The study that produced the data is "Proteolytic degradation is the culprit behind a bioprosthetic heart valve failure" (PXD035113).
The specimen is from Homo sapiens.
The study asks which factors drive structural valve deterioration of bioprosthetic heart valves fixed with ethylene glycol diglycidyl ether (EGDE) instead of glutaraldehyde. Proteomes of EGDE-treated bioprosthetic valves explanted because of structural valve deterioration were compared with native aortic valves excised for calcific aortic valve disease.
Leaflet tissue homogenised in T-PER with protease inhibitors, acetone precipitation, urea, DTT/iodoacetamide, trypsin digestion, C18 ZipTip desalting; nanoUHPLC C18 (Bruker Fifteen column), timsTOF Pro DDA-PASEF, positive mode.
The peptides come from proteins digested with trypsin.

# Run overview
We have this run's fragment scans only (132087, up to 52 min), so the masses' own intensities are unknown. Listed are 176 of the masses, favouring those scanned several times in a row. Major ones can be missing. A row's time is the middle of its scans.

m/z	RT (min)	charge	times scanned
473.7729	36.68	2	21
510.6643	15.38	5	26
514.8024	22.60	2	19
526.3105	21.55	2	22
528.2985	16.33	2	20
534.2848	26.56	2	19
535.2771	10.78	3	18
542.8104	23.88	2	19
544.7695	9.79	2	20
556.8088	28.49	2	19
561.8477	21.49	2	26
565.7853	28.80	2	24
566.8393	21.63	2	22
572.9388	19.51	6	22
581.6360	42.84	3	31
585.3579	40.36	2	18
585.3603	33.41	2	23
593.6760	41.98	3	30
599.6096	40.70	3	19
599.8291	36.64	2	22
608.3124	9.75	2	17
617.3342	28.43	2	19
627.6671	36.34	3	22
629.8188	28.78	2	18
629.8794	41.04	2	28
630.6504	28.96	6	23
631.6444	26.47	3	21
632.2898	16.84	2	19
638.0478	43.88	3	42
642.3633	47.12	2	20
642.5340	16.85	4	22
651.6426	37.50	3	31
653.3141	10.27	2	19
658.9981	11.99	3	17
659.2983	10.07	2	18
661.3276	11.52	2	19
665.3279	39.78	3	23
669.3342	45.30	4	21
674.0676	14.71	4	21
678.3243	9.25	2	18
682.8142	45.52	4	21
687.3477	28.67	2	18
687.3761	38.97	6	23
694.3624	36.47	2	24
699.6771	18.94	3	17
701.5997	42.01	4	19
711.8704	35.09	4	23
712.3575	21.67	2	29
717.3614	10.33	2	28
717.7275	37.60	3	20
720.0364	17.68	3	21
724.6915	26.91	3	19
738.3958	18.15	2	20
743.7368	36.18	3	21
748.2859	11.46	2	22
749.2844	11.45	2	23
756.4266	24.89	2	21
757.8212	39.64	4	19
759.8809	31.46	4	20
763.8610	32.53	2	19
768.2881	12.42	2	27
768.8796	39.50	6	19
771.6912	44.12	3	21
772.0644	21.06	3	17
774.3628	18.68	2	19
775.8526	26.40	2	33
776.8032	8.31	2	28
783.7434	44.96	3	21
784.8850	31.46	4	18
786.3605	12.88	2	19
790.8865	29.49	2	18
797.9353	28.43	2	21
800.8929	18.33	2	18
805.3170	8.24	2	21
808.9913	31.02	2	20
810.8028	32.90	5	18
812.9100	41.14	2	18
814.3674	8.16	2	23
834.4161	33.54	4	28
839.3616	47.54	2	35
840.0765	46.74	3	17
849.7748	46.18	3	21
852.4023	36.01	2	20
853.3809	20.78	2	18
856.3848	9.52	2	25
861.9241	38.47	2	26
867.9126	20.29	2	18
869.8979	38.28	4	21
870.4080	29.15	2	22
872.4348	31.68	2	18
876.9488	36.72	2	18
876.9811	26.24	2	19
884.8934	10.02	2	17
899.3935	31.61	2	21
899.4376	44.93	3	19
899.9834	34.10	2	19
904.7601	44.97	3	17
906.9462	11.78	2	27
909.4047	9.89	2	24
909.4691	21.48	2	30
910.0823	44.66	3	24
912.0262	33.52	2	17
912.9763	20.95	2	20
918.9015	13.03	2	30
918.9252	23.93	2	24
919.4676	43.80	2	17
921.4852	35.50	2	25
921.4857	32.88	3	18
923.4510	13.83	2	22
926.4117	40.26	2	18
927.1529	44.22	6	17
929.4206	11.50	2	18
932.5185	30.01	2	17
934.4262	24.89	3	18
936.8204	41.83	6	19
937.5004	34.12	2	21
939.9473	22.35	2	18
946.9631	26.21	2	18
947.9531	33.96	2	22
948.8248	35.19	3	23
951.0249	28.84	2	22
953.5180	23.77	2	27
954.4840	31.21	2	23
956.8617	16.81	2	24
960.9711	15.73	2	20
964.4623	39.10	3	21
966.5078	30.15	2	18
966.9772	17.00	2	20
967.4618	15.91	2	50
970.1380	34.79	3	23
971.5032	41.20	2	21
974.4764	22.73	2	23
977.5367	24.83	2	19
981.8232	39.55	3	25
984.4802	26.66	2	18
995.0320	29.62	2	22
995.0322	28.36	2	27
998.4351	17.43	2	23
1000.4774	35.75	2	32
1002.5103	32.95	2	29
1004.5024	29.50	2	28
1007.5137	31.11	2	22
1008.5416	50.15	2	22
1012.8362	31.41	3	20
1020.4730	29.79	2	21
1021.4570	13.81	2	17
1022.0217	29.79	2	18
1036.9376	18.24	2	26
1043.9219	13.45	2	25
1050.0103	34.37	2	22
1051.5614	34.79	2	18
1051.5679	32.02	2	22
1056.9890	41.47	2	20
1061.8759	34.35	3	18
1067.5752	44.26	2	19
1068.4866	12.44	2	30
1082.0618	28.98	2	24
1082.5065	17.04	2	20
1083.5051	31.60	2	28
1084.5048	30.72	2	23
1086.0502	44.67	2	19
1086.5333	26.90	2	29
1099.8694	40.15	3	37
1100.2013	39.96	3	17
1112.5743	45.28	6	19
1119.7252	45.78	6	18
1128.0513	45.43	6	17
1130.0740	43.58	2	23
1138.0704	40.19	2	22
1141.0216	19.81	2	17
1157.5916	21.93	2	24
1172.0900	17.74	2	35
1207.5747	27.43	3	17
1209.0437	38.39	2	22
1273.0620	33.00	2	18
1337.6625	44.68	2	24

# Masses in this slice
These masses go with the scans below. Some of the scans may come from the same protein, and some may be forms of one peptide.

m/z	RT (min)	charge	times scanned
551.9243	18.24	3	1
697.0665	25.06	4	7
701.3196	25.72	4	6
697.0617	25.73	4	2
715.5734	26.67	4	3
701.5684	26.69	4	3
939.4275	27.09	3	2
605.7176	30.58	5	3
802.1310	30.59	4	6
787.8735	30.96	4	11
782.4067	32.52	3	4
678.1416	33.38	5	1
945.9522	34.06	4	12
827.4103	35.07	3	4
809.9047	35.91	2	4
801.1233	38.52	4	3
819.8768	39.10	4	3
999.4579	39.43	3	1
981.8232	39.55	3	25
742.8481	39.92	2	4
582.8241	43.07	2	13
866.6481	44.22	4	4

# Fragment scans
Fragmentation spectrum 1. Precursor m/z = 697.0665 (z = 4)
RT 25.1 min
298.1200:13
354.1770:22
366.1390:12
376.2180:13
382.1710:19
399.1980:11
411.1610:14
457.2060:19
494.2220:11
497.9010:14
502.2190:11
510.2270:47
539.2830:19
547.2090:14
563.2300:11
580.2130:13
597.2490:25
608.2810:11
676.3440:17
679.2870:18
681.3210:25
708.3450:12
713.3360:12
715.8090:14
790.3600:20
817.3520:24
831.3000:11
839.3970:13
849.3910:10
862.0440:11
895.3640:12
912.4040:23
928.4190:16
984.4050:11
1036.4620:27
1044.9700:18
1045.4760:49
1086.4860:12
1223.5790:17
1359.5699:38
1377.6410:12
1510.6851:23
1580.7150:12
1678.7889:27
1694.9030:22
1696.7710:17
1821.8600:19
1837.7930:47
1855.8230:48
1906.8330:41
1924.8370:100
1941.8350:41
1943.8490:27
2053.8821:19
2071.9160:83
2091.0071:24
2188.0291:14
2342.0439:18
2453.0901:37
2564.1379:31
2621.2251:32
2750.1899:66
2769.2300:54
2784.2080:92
Fragment annotation: nothing assigned
Best hit: unknown

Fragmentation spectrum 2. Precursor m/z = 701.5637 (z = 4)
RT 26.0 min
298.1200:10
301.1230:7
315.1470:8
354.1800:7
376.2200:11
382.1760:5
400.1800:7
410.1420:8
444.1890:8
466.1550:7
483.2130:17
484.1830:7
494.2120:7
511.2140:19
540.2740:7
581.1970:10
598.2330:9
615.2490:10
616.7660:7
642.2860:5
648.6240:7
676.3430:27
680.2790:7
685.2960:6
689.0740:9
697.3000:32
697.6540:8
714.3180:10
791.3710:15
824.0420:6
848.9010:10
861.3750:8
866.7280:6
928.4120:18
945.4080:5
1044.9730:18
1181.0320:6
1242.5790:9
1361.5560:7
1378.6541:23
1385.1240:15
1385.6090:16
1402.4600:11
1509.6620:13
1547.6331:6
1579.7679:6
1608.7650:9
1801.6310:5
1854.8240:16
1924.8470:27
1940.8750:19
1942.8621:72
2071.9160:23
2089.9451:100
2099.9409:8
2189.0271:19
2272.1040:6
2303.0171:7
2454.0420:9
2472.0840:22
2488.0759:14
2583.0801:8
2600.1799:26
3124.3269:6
Fragment annotation: 298.1200 b2-NH3+ | 315.1470 b2+ | 376.2200 y3+ | 444.1890 b3+ | 484.1830 b4-NH3+ | 598.2330 b5-NH3+ | 615.2490 b5+ | 676.3430 y5+ | 697.3000 y17+++ | 714.3180 b6+ | 791.3710 y6+ | 861.3750 b7+ | 928.4120 y7+ | 1378.6541 y11+ | 1509.6620 y12+ | 1608.7650 y13+ | 1924.8470 y16-H2O+ | 1942.8621 y16+ | 2071.9160 y17-H2O+ | 2089.9451 y17+ | 2189.0271 y18+ | 2303.0171 y19+ | 2472.0840 y21-NH3+ | 2600.1799 y22-NH3+
Best hit: WQEGNVFSC[Carbamidomethyl]SVMHEALHN[Deamidated]HYTQK - confident
Source protein: Immunoglobulin heavy constant gamma 4 (IGHG4, P01861)

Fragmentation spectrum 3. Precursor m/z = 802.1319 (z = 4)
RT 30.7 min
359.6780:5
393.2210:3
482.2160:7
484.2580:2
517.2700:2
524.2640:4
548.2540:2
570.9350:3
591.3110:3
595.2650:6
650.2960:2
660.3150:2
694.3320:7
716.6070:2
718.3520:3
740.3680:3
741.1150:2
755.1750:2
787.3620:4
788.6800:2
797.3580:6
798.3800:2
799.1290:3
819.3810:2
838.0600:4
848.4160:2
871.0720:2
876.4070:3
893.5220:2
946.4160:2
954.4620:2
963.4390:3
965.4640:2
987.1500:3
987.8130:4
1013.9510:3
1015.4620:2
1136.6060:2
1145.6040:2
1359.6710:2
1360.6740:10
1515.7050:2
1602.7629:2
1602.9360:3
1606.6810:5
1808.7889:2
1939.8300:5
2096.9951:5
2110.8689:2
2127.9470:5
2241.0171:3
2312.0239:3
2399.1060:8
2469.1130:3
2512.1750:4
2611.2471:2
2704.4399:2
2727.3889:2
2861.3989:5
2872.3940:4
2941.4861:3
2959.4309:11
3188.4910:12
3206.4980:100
Fragment annotation: 359.6780 y4++ | 482.2160 y7++ | 524.2640 y3+ | 570.9350 y14+++ | 595.2650 b5+ | 694.3320 b6+ | 718.3520 y4+ | 740.3680 y26++++ | 787.3620 y13++ | 819.3810 y5+ | 838.0600 y22+++ | 871.0720 y23+++ | 876.4070 y6+ | 946.4160 y7-NH3+ | 954.4620 y25+++ | 963.4390 y7+ | 1013.9510 y17++ | 1939.8300 y16+ | 2110.8689 y18-NH3+ | 2127.9470 y18+ | 2241.0171 y19+ | 2312.0239 y20+ | 2399.1060 y21+ | 2512.1750 y22+ | 2611.2471 y23+ | 2861.3989 y25+
Best hit: C[Carbamidomethyl]SPHLVLSALTSDNHGATYAFSGTH[Carbamidomethyl]YWR - fairly confident
Source protein: Hemopexin (HPX, P02790)

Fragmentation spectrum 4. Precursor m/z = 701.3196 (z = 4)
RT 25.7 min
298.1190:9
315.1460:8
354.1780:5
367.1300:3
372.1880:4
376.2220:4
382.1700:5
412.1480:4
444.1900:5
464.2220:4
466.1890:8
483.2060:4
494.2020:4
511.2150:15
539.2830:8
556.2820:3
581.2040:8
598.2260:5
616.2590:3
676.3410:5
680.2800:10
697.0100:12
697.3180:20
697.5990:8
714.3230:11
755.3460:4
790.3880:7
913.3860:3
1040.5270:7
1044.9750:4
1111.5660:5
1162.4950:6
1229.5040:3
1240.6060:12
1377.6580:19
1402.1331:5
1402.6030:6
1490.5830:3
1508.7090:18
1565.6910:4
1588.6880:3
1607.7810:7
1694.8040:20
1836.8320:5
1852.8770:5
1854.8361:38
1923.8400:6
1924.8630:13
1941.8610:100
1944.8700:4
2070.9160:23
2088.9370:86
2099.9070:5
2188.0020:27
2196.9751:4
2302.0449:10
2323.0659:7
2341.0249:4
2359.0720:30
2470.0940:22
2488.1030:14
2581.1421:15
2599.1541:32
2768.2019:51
Compared with scan 2, this peptide measures about 0.98 Da lighter. Shared peaks include scan 2's b2+, b3+, b6+, y3+ and y5+. Shifted by that mass: scan 2's y6+ to 790.3880, y11+ to 1377.6580, y12+ to 1508.7090, y13+ to 1607.7810, y16+ to 1941.8610.
Fragment annotation: 298.1190 b2-NH3+ | 315.1460 b2+ | 376.2220 y3+ | 444.1900 b3+ | 464.2220 y7++ | 483.2060 b4-H2O+ | 539.2830 y4+ | 556.2820 y9++ | 598.2260 b5-NH3+ | 676.3410 y5+ | 714.3230 b6+ | 790.3880 y6+ | 1040.5270 y8+ | 1044.9750 y17++ | 1111.5660 y9+ | 1240.6060 y10+ | 1377.6580 y11+ | 1508.7090 y12+ | 1607.7810 y13+ | 1694.8040 y14+ | 1836.8320 y15-H2O+ | 1854.8361 y15+ | 1923.8400 y16-H2O+ | 1924.8630 y16-NH3+ | 1941.8610 y16+ | 2070.9160 y17-H2O+ | 2088.9370 y17+ | 2188.0020 y18+ | 2302.0449 y19+ | 2341.0249 y20-H2O+ | 2359.0720 y20+ | 2470.0940 y21-H2O+ | 2488.1030 y21+ | 2599.1541 y22-NH3+
Best hit: WQEGNVFSC[Carbamidomethyl]SVMHEALHNHYTQK - confident
Source protein: Immunoglobulin heavy constant gamma 4 (IGHG4, P01861)

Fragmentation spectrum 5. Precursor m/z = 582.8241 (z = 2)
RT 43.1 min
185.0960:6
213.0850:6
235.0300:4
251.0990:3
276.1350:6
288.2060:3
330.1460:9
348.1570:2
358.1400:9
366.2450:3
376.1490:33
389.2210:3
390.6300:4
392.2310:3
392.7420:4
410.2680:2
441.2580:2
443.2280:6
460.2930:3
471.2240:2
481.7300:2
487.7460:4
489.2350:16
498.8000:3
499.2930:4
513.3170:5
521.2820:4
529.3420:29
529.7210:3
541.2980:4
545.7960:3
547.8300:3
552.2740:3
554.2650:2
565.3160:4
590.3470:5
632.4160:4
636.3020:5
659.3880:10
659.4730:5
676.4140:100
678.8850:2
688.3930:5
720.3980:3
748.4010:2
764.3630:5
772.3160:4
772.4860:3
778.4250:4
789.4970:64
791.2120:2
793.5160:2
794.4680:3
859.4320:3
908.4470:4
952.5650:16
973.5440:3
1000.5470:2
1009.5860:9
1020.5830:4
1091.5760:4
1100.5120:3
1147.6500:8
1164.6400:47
Fragment annotation: nothing assigned
Best hit: no reliable match

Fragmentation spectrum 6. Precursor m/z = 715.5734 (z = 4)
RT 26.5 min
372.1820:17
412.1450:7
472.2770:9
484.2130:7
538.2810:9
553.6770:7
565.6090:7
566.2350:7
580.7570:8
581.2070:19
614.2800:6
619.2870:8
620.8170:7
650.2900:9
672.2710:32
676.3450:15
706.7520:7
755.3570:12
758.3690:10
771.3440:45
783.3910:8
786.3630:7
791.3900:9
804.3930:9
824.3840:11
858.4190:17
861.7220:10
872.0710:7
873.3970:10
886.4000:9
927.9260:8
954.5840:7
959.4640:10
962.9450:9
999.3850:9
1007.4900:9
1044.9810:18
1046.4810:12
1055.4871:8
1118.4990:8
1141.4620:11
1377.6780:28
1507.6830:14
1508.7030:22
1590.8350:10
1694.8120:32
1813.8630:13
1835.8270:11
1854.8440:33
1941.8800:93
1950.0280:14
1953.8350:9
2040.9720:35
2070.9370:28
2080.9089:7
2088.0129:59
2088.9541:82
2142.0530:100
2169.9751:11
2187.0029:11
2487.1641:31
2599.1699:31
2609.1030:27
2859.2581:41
Fragment annotation: 565.6090 y14+++ | 620.8170 y10++ | 672.2710 b5+ | 676.3450 y5+ | 771.3440 b6+ | 804.3930 y13++ | 927.9260 y15++ | 1044.9810 y17++ | 1377.6780 y11+ | 1508.7030 y12+ | 1694.8120 y14+ | 1854.8440 y15+ | 1941.8800 y16+ | 2070.9370 y17-H2O+ | 2088.9541 y17+ | 2599.1699 y22-NH3+
Best hit: [Carbamidomethyl]-WQEGNVFSC[Carbamidomethyl]SVMHEALHNHYTQK - doubtful
Source protein: Immunoglobulin heavy constant gamma 4 (IGHG4, P01861), if the peptide is right

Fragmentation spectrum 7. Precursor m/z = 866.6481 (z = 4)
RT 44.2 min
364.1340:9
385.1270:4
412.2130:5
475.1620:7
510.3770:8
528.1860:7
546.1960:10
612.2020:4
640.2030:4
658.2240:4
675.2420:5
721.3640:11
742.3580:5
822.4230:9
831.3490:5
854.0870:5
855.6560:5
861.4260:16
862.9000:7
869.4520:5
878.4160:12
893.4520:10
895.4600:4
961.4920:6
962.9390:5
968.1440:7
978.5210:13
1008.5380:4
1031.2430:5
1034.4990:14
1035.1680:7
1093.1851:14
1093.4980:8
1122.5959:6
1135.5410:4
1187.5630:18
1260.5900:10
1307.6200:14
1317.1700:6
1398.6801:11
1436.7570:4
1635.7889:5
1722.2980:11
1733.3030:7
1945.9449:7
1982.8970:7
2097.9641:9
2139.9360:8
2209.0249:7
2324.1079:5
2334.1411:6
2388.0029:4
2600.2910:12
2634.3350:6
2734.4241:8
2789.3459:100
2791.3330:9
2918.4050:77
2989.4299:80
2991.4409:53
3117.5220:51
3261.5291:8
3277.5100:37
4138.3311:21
Fragment annotation: 475.1620 b4+ | 528.1860 b5-H2O+ | 546.1960 b5+ | 658.2240 b6-NH3+ | 675.2420 b6+ | 721.3640 y6+ | 822.4230 y7+ | 878.4160 y21+++ | 893.4520 y8+ | 1093.1851 y27+++ | 1260.5900 y20++ | 1307.6200 y11+ | 2097.9641 y17+ | 2139.9360 b18-NH3+ | 2209.0249 y18-NH3+ | 2789.3459 y23+ | 2918.4050 y24+ | 2989.4299 y25+ | 3117.5220 y26+ | 3277.5100 y27+
Best hit: GEC[Carbamidomethyl]QAEGVLFFQGDREWFWDLATGTMKER - fairly confident
Source protein: Hemopexin (HPX, P02790)

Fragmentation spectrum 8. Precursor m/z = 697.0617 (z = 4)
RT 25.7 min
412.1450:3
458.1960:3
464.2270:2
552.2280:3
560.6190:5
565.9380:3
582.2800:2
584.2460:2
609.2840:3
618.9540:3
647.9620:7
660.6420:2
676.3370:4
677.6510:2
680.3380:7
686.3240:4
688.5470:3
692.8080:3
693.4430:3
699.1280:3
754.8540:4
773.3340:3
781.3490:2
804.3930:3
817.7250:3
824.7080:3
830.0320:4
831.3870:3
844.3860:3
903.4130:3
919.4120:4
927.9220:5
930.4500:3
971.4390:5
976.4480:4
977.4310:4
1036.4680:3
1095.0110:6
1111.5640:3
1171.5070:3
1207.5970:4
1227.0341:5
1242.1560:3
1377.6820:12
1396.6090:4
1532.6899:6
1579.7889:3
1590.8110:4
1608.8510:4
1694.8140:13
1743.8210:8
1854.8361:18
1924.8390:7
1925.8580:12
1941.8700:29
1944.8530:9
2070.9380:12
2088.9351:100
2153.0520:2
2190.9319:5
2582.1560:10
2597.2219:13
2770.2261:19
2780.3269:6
Relative to scan 4, this peptide measures about 17.03 Da lighter. Shared peaks include that scan's y5+, y7++, y9+, y11+, y14+, y15+, y16+ and y17+.
Fragment annotation: 412.1450 int. QEGN[Ammonia-loss] | 464.2270 y7++ | 552.2280 int. HNHY | 618.9540 y15+++ | 647.9620 y16+++ | 676.3370 y5+ | 680.3380 y11-H2O++ | 692.8080 prec-NH3++++ | 754.8540 y12++ | 781.3490 y20+++ | 804.3930 y13++ | 919.4120 y15-NH3++ | 927.9220 y15++ | 971.4390 y16++ | 1036.4680 y17-NH3++ | 1111.5640 y9+ | 1171.5070 y20++ | 1227.0341 y21-H2O++ | 1377.6820 y11+ | 1694.8140 y14+ | 1854.8361 y15+ | 1924.8390 y16-NH3+ | 1925.8580 y16-NH3+ isotope | 1941.8700 y16+ | 2070.9380 y17-H2O+ | 2088.9351 y17+ | 2582.1560 y22-NH3+
Best hit: WQEGN[Ammonia-loss]VFSC[Carbamidomethyl]SVMHEALHNHYTQK - tentative or WQ[Ammonia-loss]EGNVFSC[Carbamidomethyl]SVMHEALHNHYTQK - doubtful
Positional isomers that this scan does not fully resolve.
Source protein: Immunoglobulin heavy constant gamma 4 (IGHG4, P01861), if the peptide is right

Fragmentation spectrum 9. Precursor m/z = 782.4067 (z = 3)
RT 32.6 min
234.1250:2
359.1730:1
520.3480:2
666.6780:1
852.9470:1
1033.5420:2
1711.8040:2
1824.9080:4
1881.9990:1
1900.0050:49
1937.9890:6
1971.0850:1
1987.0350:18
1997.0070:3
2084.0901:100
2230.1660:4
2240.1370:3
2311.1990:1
Fragment annotation: 234.1250 a2+ | 359.1730 b3+ | 520.3480 y4+ | 1033.5420 y19-H2O++ | 1881.9990 y17-H2O+ | 1900.0050 y17+ | 1987.0350 y18+ | 2084.0901 y19+
Best hit: NFPSPVDAAFRQGHN[Deamidated]SVFLIK - doubtful or NFPSPVDAAFRQ[Deamidated]GHNSVFLIK - doubtful
Positional isomers that this scan does not fully resolve.
Source protein: Hemopexin (HPX, P02790), if the peptide is right

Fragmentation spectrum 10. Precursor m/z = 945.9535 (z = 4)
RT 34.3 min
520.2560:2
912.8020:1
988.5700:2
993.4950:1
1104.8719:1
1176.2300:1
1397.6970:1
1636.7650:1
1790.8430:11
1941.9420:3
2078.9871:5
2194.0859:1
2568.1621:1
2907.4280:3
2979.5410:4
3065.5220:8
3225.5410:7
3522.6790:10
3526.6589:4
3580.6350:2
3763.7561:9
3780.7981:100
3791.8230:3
Fragment annotation: 993.4950 y27+++ | 1104.8719 y30+++ | 1397.6970 y12+ | 1790.8430 y33++ | 1941.9420 y17+ | 2078.9871 y18+ | 2907.4280 y26+ | 3065.5220 y28+ | 3225.5410 y29+ | 3580.6350 y33+ | 3780.7981 prec+
Best hit: SLGPNSC[Carbamidomethyl]SAN[Deamidated]GPGLYLIHGPNLYC[Carbamidomethyl]YSDVEKLNAAK - leaning
Source protein: Hemopexin (HPX, P02790), if the peptide is right

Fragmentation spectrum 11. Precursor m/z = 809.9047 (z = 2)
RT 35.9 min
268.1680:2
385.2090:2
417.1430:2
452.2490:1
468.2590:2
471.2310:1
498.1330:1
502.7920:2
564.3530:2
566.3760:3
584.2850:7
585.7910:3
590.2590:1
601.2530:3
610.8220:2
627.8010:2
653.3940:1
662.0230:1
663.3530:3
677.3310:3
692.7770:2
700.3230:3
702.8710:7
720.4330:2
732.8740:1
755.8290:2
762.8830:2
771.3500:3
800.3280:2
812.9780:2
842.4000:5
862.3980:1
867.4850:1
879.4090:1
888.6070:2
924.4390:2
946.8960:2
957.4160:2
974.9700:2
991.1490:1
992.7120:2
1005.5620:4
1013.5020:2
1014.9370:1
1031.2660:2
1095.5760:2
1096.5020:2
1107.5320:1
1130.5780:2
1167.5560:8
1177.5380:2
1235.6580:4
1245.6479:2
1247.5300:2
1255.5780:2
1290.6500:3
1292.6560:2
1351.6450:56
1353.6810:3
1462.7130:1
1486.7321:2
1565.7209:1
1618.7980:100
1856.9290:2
Fragment annotation: 268.1680 b3+ | 452.2490 b5+ | 584.2850 y10++ | 601.2530 y4+ | 627.8010 y11++ | 700.3230 y5+ | 732.8740 y13++ | 771.3500 y6+ | 842.4000 y7+ | 957.4160 y8+ | 1167.5560 y10+ | 1351.6450 y12+ | 1618.7980 prec+
Best hit: PGIPSPLDAAVEC[Carbamidomethyl]HR - confident
Source protein: Hemopexin (HPX, P02790)

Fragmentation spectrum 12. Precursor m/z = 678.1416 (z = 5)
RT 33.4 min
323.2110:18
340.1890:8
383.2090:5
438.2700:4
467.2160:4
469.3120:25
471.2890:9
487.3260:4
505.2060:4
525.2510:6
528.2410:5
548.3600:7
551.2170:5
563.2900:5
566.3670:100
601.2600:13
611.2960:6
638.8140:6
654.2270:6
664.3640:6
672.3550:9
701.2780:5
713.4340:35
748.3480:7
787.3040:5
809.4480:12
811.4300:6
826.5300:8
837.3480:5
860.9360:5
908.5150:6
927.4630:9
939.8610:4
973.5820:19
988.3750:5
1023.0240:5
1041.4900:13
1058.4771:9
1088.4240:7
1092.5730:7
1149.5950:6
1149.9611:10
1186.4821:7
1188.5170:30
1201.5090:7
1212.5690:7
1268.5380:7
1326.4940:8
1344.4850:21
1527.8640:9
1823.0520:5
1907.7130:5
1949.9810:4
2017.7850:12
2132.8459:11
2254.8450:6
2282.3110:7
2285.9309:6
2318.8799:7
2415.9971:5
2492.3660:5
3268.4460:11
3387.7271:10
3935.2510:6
Fragment annotation: 469.3120 y4+ | 566.3670 y5+ | 713.4340 y6+ | 826.5300 y7+ | 927.4630 y26+++ | 973.5820 y8+
Best hit: VESKYGPPC[Carbamidomethyl]PSC[Carbamidomethyl]PAPEFLGGPSVFLFPPKPK - tentative
Source protein: Immunoglobulin heavy constant gamma 4 (IGHG4, P01861), if the peptide is right

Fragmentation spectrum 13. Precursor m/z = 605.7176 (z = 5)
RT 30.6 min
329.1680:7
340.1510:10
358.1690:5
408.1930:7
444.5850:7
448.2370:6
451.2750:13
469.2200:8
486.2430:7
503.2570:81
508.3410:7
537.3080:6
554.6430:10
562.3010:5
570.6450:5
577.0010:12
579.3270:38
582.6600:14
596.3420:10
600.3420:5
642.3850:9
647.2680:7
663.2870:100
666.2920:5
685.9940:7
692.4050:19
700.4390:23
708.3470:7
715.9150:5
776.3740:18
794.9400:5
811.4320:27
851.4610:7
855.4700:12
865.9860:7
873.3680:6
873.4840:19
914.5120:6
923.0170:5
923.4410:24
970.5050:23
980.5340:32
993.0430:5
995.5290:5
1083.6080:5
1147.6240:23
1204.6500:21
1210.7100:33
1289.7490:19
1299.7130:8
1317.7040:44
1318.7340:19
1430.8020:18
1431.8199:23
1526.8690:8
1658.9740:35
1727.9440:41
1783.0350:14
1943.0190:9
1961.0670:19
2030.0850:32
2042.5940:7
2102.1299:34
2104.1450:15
Fragment annotation: 503.2570 y5+ | 582.6600 b16+++ | 663.2870 y6+ | 715.9150 b13++ | 776.3740 y7+ | 873.4840 b16++ | 914.5120 b17-NH3++ | 923.0170 b17++ | 923.4410 y8+ | 980.5340 b18++ | 1147.6240 b10+ | 1204.6500 b11+ | 1299.7130 b12-H2O+ | 1430.8020 b13+ | 1526.8690 b14-NH3+ | 1727.9440 b16-H2O+ | 1943.0190 b18-NH3+ | 2102.1299 b20+
Best hit: RLEKEVGTPHGIILDSVDAAFIC[Carbamidomethyl]PGSSR - fairly confident
Source protein: Hemopexin (HPX, P02790)

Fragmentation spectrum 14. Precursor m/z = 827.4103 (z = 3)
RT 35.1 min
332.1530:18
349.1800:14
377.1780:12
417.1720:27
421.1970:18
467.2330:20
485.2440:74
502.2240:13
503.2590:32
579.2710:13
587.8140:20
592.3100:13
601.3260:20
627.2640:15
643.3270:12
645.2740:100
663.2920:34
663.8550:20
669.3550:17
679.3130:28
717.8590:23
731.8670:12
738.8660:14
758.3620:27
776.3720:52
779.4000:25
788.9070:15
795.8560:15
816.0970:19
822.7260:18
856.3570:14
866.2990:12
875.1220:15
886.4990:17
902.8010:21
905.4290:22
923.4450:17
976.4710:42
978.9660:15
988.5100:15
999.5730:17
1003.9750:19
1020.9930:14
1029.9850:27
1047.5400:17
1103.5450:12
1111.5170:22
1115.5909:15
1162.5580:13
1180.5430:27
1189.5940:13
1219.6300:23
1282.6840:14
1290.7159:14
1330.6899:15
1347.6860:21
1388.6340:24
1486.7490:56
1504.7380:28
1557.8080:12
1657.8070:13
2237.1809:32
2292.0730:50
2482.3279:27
Fragment annotation: 332.1530 y6++ | 349.1800 y3+ | 485.2440 y5-H2O+ | 503.2590 y5+ | 592.3100 b12-H2O++ | 601.3260 b12++ | 645.2740 y6-H2O+ | 663.2920 y6+ | 758.3620 y7-H2O+ | 776.3720 y7+ | 779.4000 b16++ | 905.4290 y8-H2O+ | 923.4450 y8+ | 976.4710 y9-H2O+ | 999.5730 b10-H2O+ | 1047.5400 y20++ | 1180.5430 y11+ | 1282.6840 b13-H2O+ | 1486.7490 b15+ | 1557.8080 b16+
Best hit: EVGTPHGIILDS[Dehydrated]VDAAFIC[Carbamidomethyl]PGSSR - doubtful or EVGTPHGIILD[Dehydrated]SVDAAFIC[Carbamidomethyl]PGSSR - doubtful
Positional isomers that this scan does not fully resolve.
Source protein: Hemopexin (HPX, P02790), if the peptide is right

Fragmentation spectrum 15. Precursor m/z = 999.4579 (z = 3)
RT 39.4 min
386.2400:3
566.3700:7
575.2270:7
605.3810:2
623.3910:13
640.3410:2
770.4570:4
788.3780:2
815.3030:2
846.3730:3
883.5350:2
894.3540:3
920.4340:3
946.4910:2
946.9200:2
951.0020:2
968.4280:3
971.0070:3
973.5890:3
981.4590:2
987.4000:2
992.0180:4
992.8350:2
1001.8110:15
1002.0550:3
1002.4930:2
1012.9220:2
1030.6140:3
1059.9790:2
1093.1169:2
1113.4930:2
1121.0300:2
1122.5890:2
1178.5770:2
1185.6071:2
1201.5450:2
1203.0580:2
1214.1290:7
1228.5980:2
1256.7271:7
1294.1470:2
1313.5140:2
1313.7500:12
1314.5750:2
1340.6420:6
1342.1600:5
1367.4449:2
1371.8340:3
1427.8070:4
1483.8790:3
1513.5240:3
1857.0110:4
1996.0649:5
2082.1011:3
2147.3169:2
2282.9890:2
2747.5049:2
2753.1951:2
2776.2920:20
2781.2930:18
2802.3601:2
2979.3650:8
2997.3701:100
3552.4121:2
Fragment annotation: 566.3700 y5+ | 575.2270 b5+ | 973.5890 y8+ | 1203.0580 y22-NH3++ | 1256.7271 y11+ | 1313.7500 y12+ | 1483.8790 y14+ | 1513.5240 b13+ | 2753.1951 b25+ | 2776.2920 y25+
Best hit: YGPPC[Carbamidomethyl]PSC[Carbamidomethyl]PAPEFLGGPSVFLFPPKPK, carrying an iron(III) ion in place of three protons (+52.911 Da) at an undetermined site - tentative
Source protein: Immunoglobulin heavy constant gamma 4 (IGHG4, P01861), if the peptide is right

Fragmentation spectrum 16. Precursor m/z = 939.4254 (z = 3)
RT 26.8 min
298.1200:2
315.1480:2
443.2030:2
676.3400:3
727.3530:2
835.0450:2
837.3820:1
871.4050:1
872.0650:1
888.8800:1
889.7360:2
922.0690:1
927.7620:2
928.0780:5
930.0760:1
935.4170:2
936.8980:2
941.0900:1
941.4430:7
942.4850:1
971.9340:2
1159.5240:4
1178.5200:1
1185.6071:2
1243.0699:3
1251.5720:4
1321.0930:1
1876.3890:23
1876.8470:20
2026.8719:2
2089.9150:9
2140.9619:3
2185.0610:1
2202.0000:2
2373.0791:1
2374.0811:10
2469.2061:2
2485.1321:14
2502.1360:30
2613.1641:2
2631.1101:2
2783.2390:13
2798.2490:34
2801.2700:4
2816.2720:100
Fragment annotation: 298.1200 b2-NH3+ | 315.1480 b2+ | 676.3400 y5+ | 888.8800 b15++ | 936.8980 b16-NH3++ | 1178.5200 y20-NH3++ | 1243.0699 y21-NH3++ | 1251.5720 y21++ | 2026.8719 b17+ | 2140.9619 b18+ | 2202.0000 y18+ | 2373.0791 y20+ | 2485.1321 y21-NH3+ | 2502.1360 y21+ | 2613.1641 y22-NH3+ | 2816.2720 prec+
Best hit: WQEGNVFSC[Carbamidomethyl]SVMHE[Methyl]ALHNHYTQK - doubtful or WQE[Methyl]GNVFSC[Carbamidomethyl]SVMHEALHNHYTQK - doubtful
Positional isomers that this scan does not fully resolve.
Source protein: Immunoglobulin heavy constant gamma 4 (IGHG4, P01861), if the peptide is right

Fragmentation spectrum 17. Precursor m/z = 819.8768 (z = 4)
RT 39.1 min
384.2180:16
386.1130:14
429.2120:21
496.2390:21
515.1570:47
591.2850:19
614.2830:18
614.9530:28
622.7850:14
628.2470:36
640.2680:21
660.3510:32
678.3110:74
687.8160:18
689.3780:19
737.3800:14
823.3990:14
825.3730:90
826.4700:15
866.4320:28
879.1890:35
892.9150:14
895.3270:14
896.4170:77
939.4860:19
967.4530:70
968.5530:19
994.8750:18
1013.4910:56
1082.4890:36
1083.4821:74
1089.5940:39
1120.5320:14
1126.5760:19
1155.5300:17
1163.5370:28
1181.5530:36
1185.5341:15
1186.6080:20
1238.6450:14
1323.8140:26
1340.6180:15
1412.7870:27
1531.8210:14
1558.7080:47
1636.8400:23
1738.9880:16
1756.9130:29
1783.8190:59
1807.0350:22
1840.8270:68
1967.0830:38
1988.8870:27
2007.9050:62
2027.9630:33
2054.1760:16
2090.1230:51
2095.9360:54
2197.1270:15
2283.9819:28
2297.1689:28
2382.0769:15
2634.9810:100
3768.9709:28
Fragment annotation: 591.2850 y4+ | 614.2830 b15+++ | 622.7850 b10++ | 678.3110 y5+ | 825.3730 y6+ | 896.4170 y7+ | 967.4530 y8+ | 1082.4890 y9+ | 1155.5300 b20++ | 1163.5370 y10-H2O+ | 1181.5530 y10+ | 1558.7080 b12+ | 1783.8190 b14+ | 1840.8270 b15+ | 2007.9050 b17-NH3+ | 2095.9360 b18+
Best hit: DGWH[Carbamidomethyl]SWPIAHQWPQGPSAVDAAFSWEEK - doubtful or DGWHSWPIAH[Carbamidomethyl]QWPQGPSAVDAAFSWEEK - doubtful or [Carbamidomethyl]-DGWHSWPIAHQWPQGPSAVDAAFSWEEK - doubtful or D[Carbamidomethyl]GWHSWPIAHQWPQGPSAVDAAFSWEEK - doubtful
Positional isomers that this scan does not fully resolve.
Source protein: Hemopexin (HPX, P02790), if the peptide is right

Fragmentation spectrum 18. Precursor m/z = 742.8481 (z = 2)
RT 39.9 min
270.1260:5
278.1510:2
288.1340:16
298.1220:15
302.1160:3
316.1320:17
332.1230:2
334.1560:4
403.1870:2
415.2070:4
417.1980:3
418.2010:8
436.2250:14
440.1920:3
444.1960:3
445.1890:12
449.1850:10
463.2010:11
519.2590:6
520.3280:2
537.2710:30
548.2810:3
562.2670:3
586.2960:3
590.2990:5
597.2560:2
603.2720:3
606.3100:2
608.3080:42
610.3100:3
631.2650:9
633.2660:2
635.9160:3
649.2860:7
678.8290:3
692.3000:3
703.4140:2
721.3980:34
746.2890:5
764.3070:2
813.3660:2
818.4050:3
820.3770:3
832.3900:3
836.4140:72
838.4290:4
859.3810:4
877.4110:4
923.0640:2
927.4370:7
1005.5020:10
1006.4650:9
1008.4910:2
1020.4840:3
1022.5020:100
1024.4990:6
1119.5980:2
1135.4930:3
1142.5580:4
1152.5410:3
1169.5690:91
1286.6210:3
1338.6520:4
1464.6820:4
Fragment annotation: 278.1510 y2+ | 288.1340 a2+ | 298.1220 b2-H2O+ | 302.1160 int. WD | 316.1320 b2+ | 334.1560 int. WF | 436.2250 y4+ | 445.1890 b3-H2O+ | 449.1850 int. FWD | 463.2010 b3+ | 519.2590 y5-H2O+ | 537.2710 y5+ | 562.2670 int. FWDL | 590.2990 y6-H2O+ | 608.3080 y6+ | 631.2650 b4-H2O+ | 649.2860 b4+ | 721.3980 y7+ | 746.2890 b5-H2O+ | 764.3070 b5+ | 818.4050 y8-H2O+ | 836.4140 y8+ | 859.3810 b6-H2O+ | 1022.5020 y9+ | 1152.5410 y10-NH3+ | 1169.5690 y10+
Best hit: EWFWDLATGTMK - confident
Source protein: Hemopexin (HPX, P02790)

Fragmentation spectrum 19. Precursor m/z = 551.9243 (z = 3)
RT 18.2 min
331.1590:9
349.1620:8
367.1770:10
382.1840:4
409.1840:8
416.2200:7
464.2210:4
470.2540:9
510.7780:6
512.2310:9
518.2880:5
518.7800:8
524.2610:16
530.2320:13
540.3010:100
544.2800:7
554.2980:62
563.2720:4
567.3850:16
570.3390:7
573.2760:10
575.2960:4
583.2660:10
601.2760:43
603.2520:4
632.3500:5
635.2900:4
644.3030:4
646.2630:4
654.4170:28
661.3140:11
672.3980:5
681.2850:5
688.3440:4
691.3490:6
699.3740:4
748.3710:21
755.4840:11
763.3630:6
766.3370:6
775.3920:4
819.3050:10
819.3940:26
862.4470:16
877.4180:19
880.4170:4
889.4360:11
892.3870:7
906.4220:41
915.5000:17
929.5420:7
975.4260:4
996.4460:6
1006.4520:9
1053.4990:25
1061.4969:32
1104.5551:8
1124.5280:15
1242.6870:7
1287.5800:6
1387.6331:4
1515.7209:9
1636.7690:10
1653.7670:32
Fragment annotation: 331.1590 y4++ | 349.1620 b4-H2O+ | 367.1770 b4+ | 409.1840 b8-H2O++ | 512.2310 b5-H2O+ | 524.2610 y3+ | 530.2320 b5+ | 573.2760 a6+ | 583.2660 b6-H2O+ | 601.2760 b6+ | 635.2900 y10-H2O++ | 644.3030 y10++ | 661.3140 y4+ | 819.3940 y6+ | 892.3870 b9+ | 906.4220 y7+ | 975.4260 b10-H2O+ | 1053.4990 y8+ | 1124.5280 y9+ | 1287.5800 y10+ | 1653.7670 prec+
Best hit: HGATYAFSGTHYWR - confident
Source protein: Hemopexin (HPX, P02790)

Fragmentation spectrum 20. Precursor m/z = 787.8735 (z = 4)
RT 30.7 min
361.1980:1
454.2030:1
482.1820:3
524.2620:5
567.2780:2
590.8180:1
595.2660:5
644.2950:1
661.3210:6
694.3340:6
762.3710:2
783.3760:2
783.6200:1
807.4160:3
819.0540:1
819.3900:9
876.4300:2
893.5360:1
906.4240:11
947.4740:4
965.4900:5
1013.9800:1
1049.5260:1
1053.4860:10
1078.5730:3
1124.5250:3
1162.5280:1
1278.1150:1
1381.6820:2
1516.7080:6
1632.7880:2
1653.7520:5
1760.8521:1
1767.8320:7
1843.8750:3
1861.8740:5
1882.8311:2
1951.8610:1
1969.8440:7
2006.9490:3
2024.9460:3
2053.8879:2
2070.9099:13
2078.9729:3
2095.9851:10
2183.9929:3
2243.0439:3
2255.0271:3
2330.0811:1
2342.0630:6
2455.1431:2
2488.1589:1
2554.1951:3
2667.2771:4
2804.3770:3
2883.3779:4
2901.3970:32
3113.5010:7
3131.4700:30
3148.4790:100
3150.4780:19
Compared with scan 3, this peptide measures about 57.03 Da lighter. The peaks in common include scan 3's b5+, b6+ and y3+. Shifted by that mass: scan 3's y4+ to 661.3210, y6+ to 819.3900, y7+ to 906.4240, y16+ to 1882.8311, y18+ to 2070.9099.
Fragment annotation: 361.1980 y2+ | 482.1820 b4+ | 524.2620 y3+ | 595.2660 b5+ | 644.2950 y10++ | 661.3210 y4+ | 694.3340 b6+ | 762.3710 y5+ | 783.3760 prec-H2O++++ | 783.6200 prec-NH3++++ | 807.4160 b7+ | 819.0540 y22+++ | 819.3900 y6+ | 876.4300 b8-H2O+ | 906.4240 y7+ | 947.4740 b9-H2O+ | 965.4900 b9+ | 1053.4860 y8+ | 1078.5730 b10+ | 1124.5250 y9+ | 1162.5280 y21-H2O++ | 1381.6820 b13+ | 1516.7080 y13+ | 1632.7880 b15+ | 1653.7520 y14+ | 1760.8521 b17+ | 1843.8750 b18-H2O+ | 1861.8740 b18+ | 1882.8311 y16+ | 1951.8610 y17-H2O+ | 1969.8440 y17+ | 2006.9490 b19-H2O+ | 2024.9460 b19+ | 2053.8879 y18-NH3+ | 2070.9099 y18+ | 2078.9729 b20-NH3+ | 2095.9851 b20+ | 2183.9929 y19+ | 2243.0439 b21+ | 2255.0271 y20+ | 2330.0811 b22+ | 2342.0630 y21+ | 2455.1431 y22+ | 2488.1589 b24+ | 2554.1951 y23+ | 2667.2771 y24+ | 2804.3770 y25+ | 2883.3779 y26-H2O+ | 2901.3970 y26+ | 3148.4790 prec+
Best hit: C[Carbamidomethyl]SPHLVLSALTSDNHGATYAFSGTHYWR - confident
Source protein: Hemopexin (HPX, P02790)

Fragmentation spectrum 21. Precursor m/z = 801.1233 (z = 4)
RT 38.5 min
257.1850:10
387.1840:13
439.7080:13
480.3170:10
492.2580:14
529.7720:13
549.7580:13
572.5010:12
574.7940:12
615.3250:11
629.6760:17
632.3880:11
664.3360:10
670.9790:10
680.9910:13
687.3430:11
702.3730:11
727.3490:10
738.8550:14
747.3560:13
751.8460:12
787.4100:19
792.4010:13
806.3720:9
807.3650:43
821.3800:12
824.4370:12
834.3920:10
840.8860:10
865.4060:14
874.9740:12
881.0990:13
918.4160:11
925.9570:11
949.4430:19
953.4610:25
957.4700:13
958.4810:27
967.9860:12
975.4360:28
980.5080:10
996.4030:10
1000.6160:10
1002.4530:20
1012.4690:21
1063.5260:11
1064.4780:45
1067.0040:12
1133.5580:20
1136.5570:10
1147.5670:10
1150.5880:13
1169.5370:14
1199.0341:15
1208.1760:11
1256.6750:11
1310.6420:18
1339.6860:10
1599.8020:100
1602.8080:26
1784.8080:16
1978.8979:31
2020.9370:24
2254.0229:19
Fragment annotation: 387.1840 y3+ | 439.7080 y7++ | 807.3650 y6+ | 949.4430 y8+ | 975.4360 b17-H2O++ | 1064.4780 y9+ | 1169.5370 b10-H2O+ | 2020.9370 b18-H2O+
Best hit: DGWHSWPIAHQWPQGPSAVDAAFSWE[Dehydrated]EK - doubtful or DGWHSWPIAHQWPQGPSAVDAAFSWEE[Dehydrated]K - doubtful or DGWHSWPIAHQWPQGPSAVDAAFS[Dehydrated]WEEK - doubtful
Positional isomers that this scan does not fully resolve.
Source protein: Hemopexin (HPX, P02790), if the peptide is right

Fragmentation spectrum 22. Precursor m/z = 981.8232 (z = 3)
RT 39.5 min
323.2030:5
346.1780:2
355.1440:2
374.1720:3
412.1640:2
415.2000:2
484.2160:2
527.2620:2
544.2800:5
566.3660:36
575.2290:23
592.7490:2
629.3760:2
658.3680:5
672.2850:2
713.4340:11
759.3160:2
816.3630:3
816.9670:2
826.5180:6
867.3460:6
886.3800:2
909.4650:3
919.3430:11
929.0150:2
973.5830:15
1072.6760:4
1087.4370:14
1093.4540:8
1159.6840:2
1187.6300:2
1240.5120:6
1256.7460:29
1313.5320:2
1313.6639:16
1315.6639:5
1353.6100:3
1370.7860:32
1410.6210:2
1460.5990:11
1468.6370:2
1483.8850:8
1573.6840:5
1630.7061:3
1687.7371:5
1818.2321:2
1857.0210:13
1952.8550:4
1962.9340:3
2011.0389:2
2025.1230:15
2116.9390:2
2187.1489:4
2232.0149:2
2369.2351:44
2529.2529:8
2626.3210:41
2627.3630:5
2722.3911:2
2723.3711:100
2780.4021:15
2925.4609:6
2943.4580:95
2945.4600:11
Fragment annotation: 355.1440 int. PPC[Carbamidomethyl] | 374.1720 int. PEF | 412.1640 int. GPPC[Carbamidomethyl] | 415.2000 b4+ | 544.2800 int. PEFLG | 566.3660 y5+ | 575.2290 b5+ | 672.2850 b6+ | 713.4340 y6+ | 759.3160 b7+ | 826.5180 y7+ | 919.3430 b8+ | 929.0150 y17++ | 973.5830 y8+ | 1087.4370 b10+ | 1159.6840 y10+ | 1256.7460 y11+ | 1313.5320 b12+ | 1313.6639 y24++ | 1370.7860 y13+ | 1460.5990 b13+ | 1483.8850 y14+ | 1573.6840 b14+ | 1630.7061 b15+ | 1687.7371 b16+ | 1857.0210 y17+ | 1952.8550 b19-H2O+ | 2025.1230 y19+ | 2369.2351 y22+ | 2529.2529 y23+ | 2626.3210 y24+ | 2723.3711 y25+ | 2780.4021 y26+ | 2943.4580 prec+
Best hit: YGPPC[Carbamidomethyl]PSC[Carbamidomethyl]PAPEFLGGPSVFLFPPKPK - confident
Source protein: Immunoglobulin heavy constant gamma 4 (IGHG4, P01861)

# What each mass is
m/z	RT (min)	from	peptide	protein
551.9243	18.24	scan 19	HGATYAFSGTHYWR	HPX
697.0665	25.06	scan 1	no label	-
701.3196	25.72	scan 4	WQEGNVFSC[Carbamidomethyl]SVMHEALHNHYTQK	IGHG4
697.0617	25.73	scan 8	WQEGN[Ammonia-loss]VFSC[Carbamidomethyl]SVMHEALHNHYTQK (uncertain)	IGHG4, if the peptide is right
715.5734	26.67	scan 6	[Carbamidomethyl]-WQEGNVFSC[Carbamidomethyl]SVMHEALHNHYTQK (only a guess)	IGHG4, if the peptide is right
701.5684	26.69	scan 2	WQEGNVFSC[Carbamidomethyl]SVMHEALHN[Deamidated]HYTQK	IGHG4
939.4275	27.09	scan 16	WQEGNVFSC[Carbamidomethyl]SVMHE[Methyl]ALHNHYTQK (only a guess)	IGHG4, if the peptide is right
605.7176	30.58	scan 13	RLEKEVGTPHGIILDSVDAAFIC[Carbamidomethyl]PGSSR	HPX
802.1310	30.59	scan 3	C[Carbamidomethyl]SPHLVLSALTSDNHGATYAFSGTH[Carbamidomethyl]YWR	HPX
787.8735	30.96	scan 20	C[Carbamidomethyl]SPHLVLSALTSDNHGATYAFSGTHYWR	HPX
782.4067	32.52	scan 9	NFPSPVDAAFRQGHN[Deamidated]SVFLIK (only a guess)	HPX, if the peptide is right
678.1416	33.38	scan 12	VESKYGPPC[Carbamidomethyl]PSC[Carbamidomethyl]PAPEFLGGPSVFLFPPKPK (uncertain)	IGHG4, if the peptide is right
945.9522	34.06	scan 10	SLGPNSC[Carbamidomethyl]SAN[Deamidated]GPGLYLIHGPNLYC[Carbamidomethyl]YSDVEKLNAAK (uncertain)	HPX, if the peptide is right
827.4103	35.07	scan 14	EVGTPHGIILDS[Dehydrated]VDAAFIC[Carbamidomethyl]PGSSR (only a guess)	HPX, if the peptide is right
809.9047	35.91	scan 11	PGIPSPLDAAVEC[Carbamidomethyl]HR	HPX
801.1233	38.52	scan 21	DGWHSWPIAHQWPQGPSAVDAAFSWE[Dehydrated]EK (only a guess)	HPX, if the peptide is right
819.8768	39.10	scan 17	DGWH[Carbamidomethyl]SWPIAHQWPQGPSAVDAAFSWEEK (only a guess)	HPX, if the peptide is right
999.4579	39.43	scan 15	YGPPC[Carbamidomethyl]PSC[Carbamidomethyl]PAPEFLGGPSVFLFPPKPK and an iron(III) ion in place of three protons (+52.911 Da), position not fixed by the fragments (only a guess)	IGHG4, if the peptide is right
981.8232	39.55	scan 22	YGPPC[Carbamidomethyl]PSC[Carbamidomethyl]PAPEFLGGPSVFLFPPKPK	IGHG4
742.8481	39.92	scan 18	EWFWDLATGTMK	HPX
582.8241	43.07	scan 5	no label	-
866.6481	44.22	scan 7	GEC[Carbamidomethyl]QAEGVLFFQGDREWFWDLATGTMKER	HPX

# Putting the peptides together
- Scans 2, 4 and 22: 2 peptides of Immunoglobulin heavy constant gamma 4 (IGHG4, P01861). These scans cover residues 102-128 and 297-319 of its 396 residues. Scans 6, 8, 12, 15 and 16 may belong here too.
- Scans 3, 7, 11, 13, 18, 19 and 20: 6 peptides of Hemopexin (HPX, P02790). These scans cover residues 137-180, 257-284 and 344-371 of its 462 residues. Scans 9, 10, 14, 17 and 21 may belong here too.